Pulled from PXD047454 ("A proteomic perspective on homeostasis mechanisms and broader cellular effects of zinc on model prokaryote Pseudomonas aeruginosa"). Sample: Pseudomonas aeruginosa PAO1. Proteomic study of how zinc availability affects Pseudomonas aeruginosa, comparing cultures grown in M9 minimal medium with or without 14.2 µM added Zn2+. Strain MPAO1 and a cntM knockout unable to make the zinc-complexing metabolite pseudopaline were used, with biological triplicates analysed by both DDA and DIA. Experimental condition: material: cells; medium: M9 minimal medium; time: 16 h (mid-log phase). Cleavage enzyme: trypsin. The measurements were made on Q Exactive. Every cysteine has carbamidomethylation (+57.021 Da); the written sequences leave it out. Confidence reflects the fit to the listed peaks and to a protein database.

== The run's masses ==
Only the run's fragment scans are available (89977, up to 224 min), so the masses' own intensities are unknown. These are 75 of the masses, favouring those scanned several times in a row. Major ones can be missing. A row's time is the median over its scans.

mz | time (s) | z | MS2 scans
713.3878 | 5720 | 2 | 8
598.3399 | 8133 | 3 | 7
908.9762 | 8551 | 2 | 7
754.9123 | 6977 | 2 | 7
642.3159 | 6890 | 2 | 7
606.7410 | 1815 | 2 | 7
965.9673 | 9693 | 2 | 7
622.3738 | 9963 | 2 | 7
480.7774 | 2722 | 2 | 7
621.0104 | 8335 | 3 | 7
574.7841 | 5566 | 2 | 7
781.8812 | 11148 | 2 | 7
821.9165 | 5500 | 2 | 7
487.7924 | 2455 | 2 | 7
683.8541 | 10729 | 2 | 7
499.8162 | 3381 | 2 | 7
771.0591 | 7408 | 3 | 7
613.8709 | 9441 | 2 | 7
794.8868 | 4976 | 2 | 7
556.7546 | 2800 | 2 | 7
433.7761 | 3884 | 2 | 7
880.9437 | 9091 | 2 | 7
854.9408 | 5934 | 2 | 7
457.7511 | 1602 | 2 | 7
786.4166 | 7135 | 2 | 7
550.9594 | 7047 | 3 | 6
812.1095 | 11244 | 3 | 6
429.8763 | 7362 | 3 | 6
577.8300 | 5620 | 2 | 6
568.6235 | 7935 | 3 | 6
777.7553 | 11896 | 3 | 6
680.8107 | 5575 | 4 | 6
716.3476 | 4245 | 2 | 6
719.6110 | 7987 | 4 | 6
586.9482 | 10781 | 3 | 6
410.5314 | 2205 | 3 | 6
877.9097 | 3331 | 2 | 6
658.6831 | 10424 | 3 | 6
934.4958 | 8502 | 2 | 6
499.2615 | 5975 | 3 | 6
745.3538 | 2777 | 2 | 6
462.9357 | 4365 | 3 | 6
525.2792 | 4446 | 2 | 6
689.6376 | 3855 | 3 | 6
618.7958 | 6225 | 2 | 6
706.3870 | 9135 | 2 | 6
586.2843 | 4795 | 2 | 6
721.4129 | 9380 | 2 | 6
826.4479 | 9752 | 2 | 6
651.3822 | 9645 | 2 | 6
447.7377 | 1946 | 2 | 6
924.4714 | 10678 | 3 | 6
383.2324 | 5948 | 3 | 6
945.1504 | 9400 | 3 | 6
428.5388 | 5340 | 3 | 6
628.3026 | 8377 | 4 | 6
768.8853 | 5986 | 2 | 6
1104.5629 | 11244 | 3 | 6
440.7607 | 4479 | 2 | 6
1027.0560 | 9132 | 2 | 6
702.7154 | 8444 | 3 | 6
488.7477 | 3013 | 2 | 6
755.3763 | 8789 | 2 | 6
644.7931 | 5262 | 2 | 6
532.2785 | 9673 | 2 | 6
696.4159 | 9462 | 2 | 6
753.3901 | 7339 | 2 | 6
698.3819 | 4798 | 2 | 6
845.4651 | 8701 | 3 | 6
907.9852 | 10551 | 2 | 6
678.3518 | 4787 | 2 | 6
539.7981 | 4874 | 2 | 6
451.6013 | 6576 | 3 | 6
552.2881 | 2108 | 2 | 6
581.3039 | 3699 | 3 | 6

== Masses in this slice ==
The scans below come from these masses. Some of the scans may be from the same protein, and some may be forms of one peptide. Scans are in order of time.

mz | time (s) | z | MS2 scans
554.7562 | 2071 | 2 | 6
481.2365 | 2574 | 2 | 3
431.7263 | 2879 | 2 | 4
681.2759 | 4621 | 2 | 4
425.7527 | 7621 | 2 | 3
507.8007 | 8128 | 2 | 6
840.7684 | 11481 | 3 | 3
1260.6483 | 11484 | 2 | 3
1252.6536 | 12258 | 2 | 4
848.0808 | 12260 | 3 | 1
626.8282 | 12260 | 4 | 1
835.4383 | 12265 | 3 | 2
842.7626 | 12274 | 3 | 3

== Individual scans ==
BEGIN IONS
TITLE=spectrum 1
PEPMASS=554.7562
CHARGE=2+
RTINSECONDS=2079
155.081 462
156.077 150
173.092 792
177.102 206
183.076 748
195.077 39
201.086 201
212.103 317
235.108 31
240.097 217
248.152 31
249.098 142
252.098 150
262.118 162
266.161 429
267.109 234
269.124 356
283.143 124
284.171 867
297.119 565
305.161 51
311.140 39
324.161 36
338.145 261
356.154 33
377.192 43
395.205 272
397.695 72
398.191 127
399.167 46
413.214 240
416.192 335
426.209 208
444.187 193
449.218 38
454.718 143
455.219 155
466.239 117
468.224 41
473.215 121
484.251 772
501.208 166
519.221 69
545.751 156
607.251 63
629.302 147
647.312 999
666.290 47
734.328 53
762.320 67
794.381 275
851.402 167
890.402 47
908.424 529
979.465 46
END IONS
Best hit: EAGGFYAEHK
Reliability: 0.99
From: Nucleoside diphosphate kinase (ndk, Q59636)
Ions assigned: {"a2": 173.092, "b2-H2O": 183.076, "b2": 201.086, "YA internal": 235.108, "b3-H2O": 240.097, "EH-H2O internal": 249.098, "GGF internal": 262.118, "y2-H2O": 266.161, "EH internal": 267.109, "FY-CO internal": 283.143, "y2": 284.171, "b4-H2O": 297.119, "FY internal": 311.140, "y5^2+": 324.161, "AEH internal": 338.145, "y3-H2O": 395.205, "y6^2+": 397.695, "y3": 413.214, "y7^2+": 426.209, "b5-H2O": 444.187, "y8^2+": 454.718, "y8^2+ isotope": 455.219, "y4-H2O": 466.239, "y4": 484.251, "YAEH internal": 501.208, "prec-H2O^2+": 545.751, "b6-H2O": 607.251, "y5-H2O": 629.302, "y5": 647.312, "y6": 794.381, "y7": 851.402, "y8": 908.424, "y9": 979.465}

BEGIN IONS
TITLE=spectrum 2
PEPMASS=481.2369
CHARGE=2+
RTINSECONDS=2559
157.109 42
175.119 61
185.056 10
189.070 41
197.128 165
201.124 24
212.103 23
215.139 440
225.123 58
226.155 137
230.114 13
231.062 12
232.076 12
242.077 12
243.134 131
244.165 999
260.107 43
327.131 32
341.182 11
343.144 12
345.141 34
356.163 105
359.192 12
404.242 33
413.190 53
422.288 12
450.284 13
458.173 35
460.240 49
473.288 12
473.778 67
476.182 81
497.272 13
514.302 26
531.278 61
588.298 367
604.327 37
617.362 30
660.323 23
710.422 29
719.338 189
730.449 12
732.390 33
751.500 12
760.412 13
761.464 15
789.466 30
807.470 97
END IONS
Best hit: ELMGATDPK
Reliability: 0.99
From: Nucleoside diphosphate kinase (ndk, Q59636)
Ions assigned: {"MG internal": 189.070, "GAT-H2O internal": 212.103, "a2": 215.139, "b2-H2O": 225.123, "y2-H2O": 226.155, "GAT internal": 230.114, "b2": 243.134, "y2": 244.165, "MGA internal": 260.107, "y3-H2O": 341.182, "GATD internal": 345.141, "b3-H2O": 356.163, "y3": 359.192, "y4": 460.240, "y5": 531.278, "y6": 588.298, "y7": 719.338}

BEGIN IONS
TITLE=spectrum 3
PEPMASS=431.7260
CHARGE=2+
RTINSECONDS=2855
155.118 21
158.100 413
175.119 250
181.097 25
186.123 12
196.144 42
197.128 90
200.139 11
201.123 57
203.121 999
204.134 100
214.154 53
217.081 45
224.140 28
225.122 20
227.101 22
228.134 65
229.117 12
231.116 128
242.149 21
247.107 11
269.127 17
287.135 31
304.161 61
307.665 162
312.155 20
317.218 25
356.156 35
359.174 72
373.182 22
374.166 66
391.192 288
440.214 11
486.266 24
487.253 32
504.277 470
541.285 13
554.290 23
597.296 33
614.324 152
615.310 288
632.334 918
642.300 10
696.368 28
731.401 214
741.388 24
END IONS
Best hit: MVQLSER
Reliability: 0.99
From: Nucleoside diphosphate kinase (ndk, Q59636)
Ions assigned: {"y1": 175.119, "VQ-CO internal": 200.139, "LS internal": 201.123, "a2": 203.121, "QL-CO internal": 214.154, "SE internal": 217.081, "VQ internal": 228.134, "b2": 231.116, "QL internal": 242.149, "y2-NH3": 287.135, "y2": 304.161, "y5-H2O^2+": 307.665, "b3": 359.174, "y3-H2O": 373.182, "y3-NH3": 374.166, "y3": 391.192, "y4-H2O": 486.266, "y4-NH3": 487.253, "y4": 504.277, "b5-H2O": 541.285, "y5-H2O": 614.324, "y5-NH3": 615.310, "y5": 632.334, "y6": 731.401}

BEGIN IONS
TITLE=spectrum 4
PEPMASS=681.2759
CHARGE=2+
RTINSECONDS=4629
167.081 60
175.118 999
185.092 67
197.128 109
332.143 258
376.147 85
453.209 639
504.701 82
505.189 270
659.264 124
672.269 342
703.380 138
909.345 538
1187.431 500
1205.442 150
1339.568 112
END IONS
Best hit: not identified

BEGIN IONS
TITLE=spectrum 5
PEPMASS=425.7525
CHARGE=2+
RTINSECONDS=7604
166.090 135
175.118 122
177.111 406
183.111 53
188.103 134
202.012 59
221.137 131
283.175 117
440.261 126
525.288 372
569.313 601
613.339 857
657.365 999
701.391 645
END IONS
Best hit: unknown

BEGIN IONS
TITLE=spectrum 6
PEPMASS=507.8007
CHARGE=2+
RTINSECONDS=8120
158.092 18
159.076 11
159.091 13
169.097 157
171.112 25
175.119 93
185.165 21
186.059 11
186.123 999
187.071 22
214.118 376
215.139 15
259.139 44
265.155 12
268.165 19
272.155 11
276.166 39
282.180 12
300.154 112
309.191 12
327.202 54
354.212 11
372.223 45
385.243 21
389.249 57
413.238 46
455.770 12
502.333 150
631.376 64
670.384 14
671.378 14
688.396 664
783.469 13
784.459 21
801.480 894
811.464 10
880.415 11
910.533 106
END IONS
Best hit: NVIGEILTR
Reliability: 0.99
From: Nucleoside diphosphate kinase (ndk, Q59636)
Ions assigned: {"y1-NH3": 158.092, "GE-CO internal": 159.076, "IG internal": 171.112, "y1": 175.119, "a2": 186.123, "GE internal": 187.071, "b2": 214.118, "LT internal": 215.139, "y2-NH3": 259.139, "y2": 276.166, "IGE internal": 300.154, "b3-H2O": 309.191, "b3": 327.202, "y3-NH3": 372.223, "y3": 389.249, "IGEI internal": 413.238, "y4": 502.333, "y5": 631.376, "y6-H2O": 670.384, "y6": 688.396, "y7-H2O": 783.469, "y7-NH3": 784.459, "y7": 801.480}

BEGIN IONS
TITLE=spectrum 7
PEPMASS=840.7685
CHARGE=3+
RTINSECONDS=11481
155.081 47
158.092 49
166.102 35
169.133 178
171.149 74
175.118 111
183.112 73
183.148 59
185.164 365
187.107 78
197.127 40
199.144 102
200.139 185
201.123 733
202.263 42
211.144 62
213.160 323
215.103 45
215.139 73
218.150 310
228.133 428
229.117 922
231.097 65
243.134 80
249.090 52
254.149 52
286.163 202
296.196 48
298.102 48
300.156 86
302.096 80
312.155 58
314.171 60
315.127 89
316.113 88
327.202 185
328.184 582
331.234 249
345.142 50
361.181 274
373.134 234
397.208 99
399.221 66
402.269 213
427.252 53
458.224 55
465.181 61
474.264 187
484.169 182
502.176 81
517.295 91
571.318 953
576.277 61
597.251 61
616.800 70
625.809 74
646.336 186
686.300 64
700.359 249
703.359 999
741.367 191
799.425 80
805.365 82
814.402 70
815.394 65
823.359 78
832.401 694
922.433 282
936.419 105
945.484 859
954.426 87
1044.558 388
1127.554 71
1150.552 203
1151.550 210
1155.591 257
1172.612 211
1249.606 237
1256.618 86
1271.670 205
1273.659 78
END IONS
Best hit: DLVSFM[+15.9949]TSGPVVVQVLEGEDAIAK
Reliability: 0.99
From: Nucleoside diphosphate kinase (ndk, Q59636)
Ions assigned: {"GP internal": 155.081, "PV-CO internal": 169.133, "VV-CO internal": 171.149, "LV-CO internal": 185.164, "VS internal": 187.107, "PV internal": 197.127, "VV internal": 199.144, "y2-H2O": 200.139, "a2": 201.123, "LV internal": 213.160, "LE-CO internal": 215.139, "y2": 218.150, "VQ internal": 228.133, "b2": 229.117, "LE internal": 243.134, "M[+15.9949]T internal": 249.090, "GPV internal": 254.149, "PVV internal": 296.196, "EGE-H2O internal": 298.102, "LEG internal": 300.156, "GED internal": 302.096, "EGE internal": 316.113, "VVQ internal": 327.202, "b3": 328.184, "y3": 331.234, "GEDA internal": 373.134, "b4-H2O": 397.208, "VLEG internal": 399.221, "y4": 402.269, "y5": 517.295, "y6": 646.336, "y7": 703.359, "y8": 832.401, "b9-H2O": 936.419, "y9": 945.484, "b9": 954.426, "y10": 1044.558, "b11": 1150.552, "b11 isotope": 1151.550, "y11-NH3": 1155.591, "y11": 1172.612, "b12": 1249.606, "y12": 1271.670}

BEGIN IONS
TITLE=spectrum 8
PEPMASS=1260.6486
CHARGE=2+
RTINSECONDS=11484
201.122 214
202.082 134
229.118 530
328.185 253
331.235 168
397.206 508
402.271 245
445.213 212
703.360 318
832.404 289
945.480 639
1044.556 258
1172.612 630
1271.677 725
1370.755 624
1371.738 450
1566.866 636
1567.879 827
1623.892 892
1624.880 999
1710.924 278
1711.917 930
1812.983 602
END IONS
Same neutral mass as scan 7, at another charge and at about the same time. Shared peaks include scan 7's y3, y4, y7, y8, y9, y10, y11 and y12.
Best hit: DLVSFM[+15.9949]TSGPVVVQVLEGEDAIAK
Reliability: 0.99
From: Nucleoside diphosphate kinase (ndk, Q59636)
Ions assigned: {"a2": 201.122, "b2": 229.118, "b3": 328.185, "y3": 331.235, "b4-H2O": 397.206, "y4": 402.271, "y7": 703.360, "y8": 832.404, "y9": 945.480, "y10": 1044.556, "y11": 1172.612, "y12": 1271.677, "y13": 1370.755, "y15": 1566.866, "y15 isotope": 1567.879, "y16": 1623.892, "y17": 1710.924}

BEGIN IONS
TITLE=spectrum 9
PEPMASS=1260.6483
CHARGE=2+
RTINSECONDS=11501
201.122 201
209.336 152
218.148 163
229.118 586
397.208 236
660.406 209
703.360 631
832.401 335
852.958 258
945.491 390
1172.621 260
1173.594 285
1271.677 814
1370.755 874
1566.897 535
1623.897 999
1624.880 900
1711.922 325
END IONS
Same precursor as scan 8 and at about the same time. Shared peaks include that scan's y7, y8, y9, y11, y12, y13, y15 and y16.
Best hit: DLVSFM[+15.9949]TSGPVVVQVLEGEDAIAK
Reliability: 0.90
From: Nucleoside diphosphate kinase (ndk, Q59636)
Ions assigned: {"a2": 201.122, "y2": 218.148, "b2": 229.118, "b4-H2O": 397.208, "y7": 703.360, "y8": 832.401, "y9": 945.491, "y11": 1172.621, "y12": 1271.677, "y13": 1370.755, "y15": 1566.897, "y16": 1623.897}

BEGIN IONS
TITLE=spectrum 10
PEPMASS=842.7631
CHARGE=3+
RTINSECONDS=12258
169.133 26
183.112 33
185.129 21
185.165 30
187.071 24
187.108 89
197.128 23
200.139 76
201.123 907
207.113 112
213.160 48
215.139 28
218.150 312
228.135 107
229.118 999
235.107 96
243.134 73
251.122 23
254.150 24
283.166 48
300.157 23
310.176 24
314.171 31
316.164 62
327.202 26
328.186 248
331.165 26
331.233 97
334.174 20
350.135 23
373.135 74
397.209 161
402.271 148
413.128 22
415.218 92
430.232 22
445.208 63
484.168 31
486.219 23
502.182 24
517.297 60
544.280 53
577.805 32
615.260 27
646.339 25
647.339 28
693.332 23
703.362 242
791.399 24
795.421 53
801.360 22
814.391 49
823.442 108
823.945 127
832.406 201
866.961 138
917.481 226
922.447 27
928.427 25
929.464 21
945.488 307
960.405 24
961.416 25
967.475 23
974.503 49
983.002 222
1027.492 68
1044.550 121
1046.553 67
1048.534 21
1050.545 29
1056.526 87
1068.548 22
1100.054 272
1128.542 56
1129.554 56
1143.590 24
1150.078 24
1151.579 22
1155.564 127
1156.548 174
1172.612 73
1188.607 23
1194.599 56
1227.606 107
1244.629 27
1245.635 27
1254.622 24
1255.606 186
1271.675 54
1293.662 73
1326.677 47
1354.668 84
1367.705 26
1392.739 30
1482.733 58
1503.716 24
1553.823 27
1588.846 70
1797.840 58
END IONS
Best hit: no peptide assigned

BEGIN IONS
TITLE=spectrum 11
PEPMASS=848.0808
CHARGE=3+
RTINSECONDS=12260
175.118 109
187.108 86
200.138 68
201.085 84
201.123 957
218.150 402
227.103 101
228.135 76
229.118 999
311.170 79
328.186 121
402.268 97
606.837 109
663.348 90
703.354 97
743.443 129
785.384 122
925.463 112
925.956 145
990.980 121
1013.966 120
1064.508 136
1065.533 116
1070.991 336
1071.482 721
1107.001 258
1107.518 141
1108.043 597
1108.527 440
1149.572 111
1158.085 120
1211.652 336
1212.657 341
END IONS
Best hit: DLVSFMTSGPVVVQVLEGEDAIAK, carrying a calcium ion in place of two protons (+37.947 Da) at an undetermined site
Reliability: 0.40
Competing matches: anything else, 0.60
From: Nucleoside diphosphate kinase (ndk, Q59636), if the peptide is right
Ions assigned: {"VS internal": 187.108, "y2-H2O": 200.138, "a2": 201.123, "y2": 218.150, "VQ internal": 228.135, "b2": 229.118, "b3": 328.186, "y4": 402.268, "y7": 703.354, "y18^2+": 925.463, "y19^2+": 990.980, "y20^2+": 1064.508, "y21^2+": 1108.043}

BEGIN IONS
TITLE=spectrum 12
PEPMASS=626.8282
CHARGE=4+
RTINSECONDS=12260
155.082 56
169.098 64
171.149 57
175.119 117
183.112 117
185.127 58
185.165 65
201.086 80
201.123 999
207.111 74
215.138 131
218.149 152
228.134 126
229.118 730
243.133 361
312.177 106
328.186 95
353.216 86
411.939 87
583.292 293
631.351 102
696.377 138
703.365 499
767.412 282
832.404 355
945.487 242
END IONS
Against scan 9, this peptide measures about 16.00 Da lighter. The peaks in common include that scan's b2, y2, y7, y8 and y9.
Best hit: DLVSFMTSGPVVVQVLEGEDAIAK
Reliability: 0.90
From: Nucleoside diphosphate kinase (ndk, Q59636)
Ions assigned: {"GP internal": 155.082, "AI internal": 185.127, "a2": 201.123, "LE-CO internal": 215.138, "y2": 218.149, "VQ internal": 228.134, "b2": 229.118, "LE internal": 243.133, "b3": 328.186, "GPVV internal": 353.216, "y7": 703.365, "y8": 832.404, "y9": 945.487}

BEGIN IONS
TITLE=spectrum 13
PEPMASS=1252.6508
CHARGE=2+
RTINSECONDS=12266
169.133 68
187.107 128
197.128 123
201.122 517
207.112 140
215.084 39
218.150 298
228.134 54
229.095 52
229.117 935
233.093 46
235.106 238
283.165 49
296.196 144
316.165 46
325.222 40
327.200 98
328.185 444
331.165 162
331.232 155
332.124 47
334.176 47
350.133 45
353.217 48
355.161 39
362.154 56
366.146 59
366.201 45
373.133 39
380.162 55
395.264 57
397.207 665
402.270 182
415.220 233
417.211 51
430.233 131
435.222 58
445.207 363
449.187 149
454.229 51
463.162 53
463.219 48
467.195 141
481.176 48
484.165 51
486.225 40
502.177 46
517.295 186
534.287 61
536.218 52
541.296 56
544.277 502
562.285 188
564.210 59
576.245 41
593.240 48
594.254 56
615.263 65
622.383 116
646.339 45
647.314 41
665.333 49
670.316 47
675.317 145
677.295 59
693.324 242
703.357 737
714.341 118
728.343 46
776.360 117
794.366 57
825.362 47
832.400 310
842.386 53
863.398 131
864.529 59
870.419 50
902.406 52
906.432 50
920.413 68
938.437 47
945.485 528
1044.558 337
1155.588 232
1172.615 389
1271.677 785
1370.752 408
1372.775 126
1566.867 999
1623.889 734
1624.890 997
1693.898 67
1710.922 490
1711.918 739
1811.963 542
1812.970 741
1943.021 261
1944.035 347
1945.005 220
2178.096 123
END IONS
The same neutral mass as scan 12, in a different charge state and at about the same time. The peaks in common include scan 12's b2, b3, y2, y7, y8 and y9.
Best hit: DLVSFMTSGPVVVQVLEGEDAIAK
Reliability: 0.99
From: Nucleoside diphosphate kinase (ndk, Q59636)
Ions assigned: {"PV-CO internal": 169.133, "VS internal": 187.107, "PV internal": 197.128, "a2": 201.122, "SF-CO internal": 207.112, "MT-H2O internal": 215.084, "y2": 218.150, "VQ internal": 228.134, "b2": 229.117, "MT internal": 233.093, "SF internal": 235.106, "PVV internal": 296.196, "VSF-H2O internal": 316.165, "VVQ internal": 327.200, "b3": 328.185, "y3": 331.232, "VSF internal": 334.176, "GPVV internal": 353.217, "FMT-H2O internal": 362.154, "SFM internal": 366.146, "GEDA internal": 373.133, "FMT internal": 380.162, "PVVV internal": 395.264, "b4-H2O": 397.207, "y4": 402.270, "b4": 415.220, "SFMT internal": 467.195, "y5": 517.295, "a5": 534.287, "b5-H2O": 544.277, "b5": 562.285, "y6": 646.339, "a6": 665.333, "b6-H2O": 675.317, "b6": 693.324, "y7": 703.357, "b7-H2O": 776.360, "b7": 794.366, "y8": 832.400, "b8-H2O": 863.398, "b9-H2O": 920.413, "y9": 945.485, "y10": 1044.558, "y11-NH3": 1155.588, "y11": 1172.615, "y12": 1271.677, "y13": 1370.752, "y15": 1566.867, "y16": 1623.889, "y16 isotope": 1624.890, "y17-NH3": 1693.898, "y17": 1710.922, "y17 isotope": 1711.918, "y18": 1811.963, "y18 isotope": 1812.970, "y19": 1943.021, "y19 isotope": 1944.035}

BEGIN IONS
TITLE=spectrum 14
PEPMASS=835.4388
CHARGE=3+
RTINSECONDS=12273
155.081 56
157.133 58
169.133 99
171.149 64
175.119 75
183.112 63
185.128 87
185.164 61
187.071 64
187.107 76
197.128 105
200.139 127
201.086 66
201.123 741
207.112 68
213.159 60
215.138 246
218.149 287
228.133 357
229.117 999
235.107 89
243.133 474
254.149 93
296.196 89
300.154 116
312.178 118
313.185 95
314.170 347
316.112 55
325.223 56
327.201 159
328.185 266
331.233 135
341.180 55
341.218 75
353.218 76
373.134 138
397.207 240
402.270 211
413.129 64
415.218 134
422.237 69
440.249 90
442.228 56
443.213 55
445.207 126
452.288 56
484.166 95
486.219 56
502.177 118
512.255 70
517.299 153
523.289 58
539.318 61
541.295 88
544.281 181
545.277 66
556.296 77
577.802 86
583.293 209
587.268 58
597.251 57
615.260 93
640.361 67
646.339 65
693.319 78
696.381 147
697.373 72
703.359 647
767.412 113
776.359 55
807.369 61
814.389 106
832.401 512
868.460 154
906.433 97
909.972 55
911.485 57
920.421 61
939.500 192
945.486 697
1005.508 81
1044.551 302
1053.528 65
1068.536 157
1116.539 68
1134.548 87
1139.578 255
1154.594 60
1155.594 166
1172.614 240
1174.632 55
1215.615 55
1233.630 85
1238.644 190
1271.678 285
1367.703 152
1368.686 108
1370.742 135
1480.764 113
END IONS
The same neutral mass as scan 13, in a different charge state and at about the same time. Recurring here: scan 13's y6, y7, y8, y9, y10, y11, y12 and y13.
Best hit: DLVSFMTSGPVVVQVLEGEDAIAK
Reliability: 0.99
From: Nucleoside diphosphate kinase (ndk, Q59636)
Ions assigned: {"GP internal": 155.081, "AI-CO internal": 157.133, "PV-CO internal": 169.133, "AI internal": 185.128, "LV-CO internal": 185.164, "EG internal": 187.071, "VS internal": 187.107, "PV internal": 197.128, "y2-H2O": 200.139, "a2": 201.123, "SF-CO internal": 207.112, "LV internal": 213.159, "y2": 218.149, "VQ internal": 228.133, "b2": 229.117, "SF internal": 235.107, "GPV internal": 254.149, "PVV internal": 296.196, "LEG internal": 300.154, "EGE internal": 316.112, "VVQ internal": 327.201, "b3": 328.185, "y3": 331.233, "SGPV internal": 341.180, "QVL internal": 341.218, "GPVV internal": 353.218, "GEDA internal": 373.134, "b4-H2O": 397.207, "y4": 402.270, "b4": 415.218, "y5": 517.299, "y11-H2O^2+": 577.802, "y6": 646.339, "b6": 693.319, "y7": 703.359, "b7-H2O": 776.359, "y8-H2O": 814.389, "y8": 832.401, "b9-H2O": 920.421, "y9": 945.486, "y10": 1044.551, "b11-H2O": 1116.539, "b11": 1134.548, "y11-H2O": 1154.594, "y11-NH3": 1155.594, "y11": 1172.614, "y12": 1271.678, "y13": 1370.742}
Another precursor seems to contribute: IEALELQNLLEVAEATAIAAEHR (3+), giving y1 175.119, b2 243.133, y2 312.178, b3 314.170, y4 512.255, b5 556.296, y5 583.293, y6 696.381, y7 767.412, y8 868.460, b8 911.485, y9 939.500, y10 1068.536, y11 1139.578, y12 1238.644, y14 1480.764

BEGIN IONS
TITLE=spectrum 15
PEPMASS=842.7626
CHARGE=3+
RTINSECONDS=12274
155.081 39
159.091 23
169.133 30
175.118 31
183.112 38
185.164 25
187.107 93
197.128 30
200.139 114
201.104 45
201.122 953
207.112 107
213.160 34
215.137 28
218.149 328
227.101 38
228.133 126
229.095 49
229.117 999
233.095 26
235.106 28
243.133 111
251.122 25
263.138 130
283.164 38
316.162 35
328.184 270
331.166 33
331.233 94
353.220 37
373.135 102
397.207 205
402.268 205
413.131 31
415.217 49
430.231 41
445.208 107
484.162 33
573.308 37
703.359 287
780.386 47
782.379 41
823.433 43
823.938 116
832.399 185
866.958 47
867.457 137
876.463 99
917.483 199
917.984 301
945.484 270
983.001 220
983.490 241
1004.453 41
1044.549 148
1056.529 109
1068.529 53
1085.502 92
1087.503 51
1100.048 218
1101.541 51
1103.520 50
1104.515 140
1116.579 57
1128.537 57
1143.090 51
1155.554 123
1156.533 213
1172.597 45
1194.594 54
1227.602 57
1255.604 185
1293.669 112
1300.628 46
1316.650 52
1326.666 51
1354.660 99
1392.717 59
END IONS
Best hit: unidentified

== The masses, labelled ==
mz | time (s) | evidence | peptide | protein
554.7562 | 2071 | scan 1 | EAGGFYAEHK | ndk
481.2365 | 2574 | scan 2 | ELMGATDPK | ndk
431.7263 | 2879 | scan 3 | MVQLSER | ndk
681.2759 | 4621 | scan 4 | unknown | -
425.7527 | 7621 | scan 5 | unknown | -
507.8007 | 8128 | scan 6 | NVIGEILTR | ndk
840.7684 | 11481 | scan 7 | DLVSFM[+15.9949]TSGPVVVQVLEGEDAIAK | ndk
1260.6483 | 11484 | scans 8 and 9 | DLVSFM[+15.9949]TSGPVVVQVLEGEDAIAK | ndk
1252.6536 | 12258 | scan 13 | DLVSFMTSGPVVVQVLEGEDAIAK | ndk
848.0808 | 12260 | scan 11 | DLVSFMTSGPVVVQVLEGEDAIAK and a calcium ion in place of two protons (+37.947 Da), position not fixed by the fragments (only a guess) | ndk, if the peptide is right
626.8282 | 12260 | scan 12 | DLVSFMTSGPVVVQVLEGEDAIAK | ndk
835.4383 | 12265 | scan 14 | DLVSFMTSGPVVVQVLEGEDAIAK | ndk
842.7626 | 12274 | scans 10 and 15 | unknown | -

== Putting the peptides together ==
- Scans 1, 2, 3, 6, 7, 8, 9, 12, 13 and 14: 5 peptides of Nucleoside diphosphate kinase (ndk, Q59636). These scans cover residues 18-26, 39-55, 62-85 and 88-96 of its 143 residues. Scan 11 may belong here too.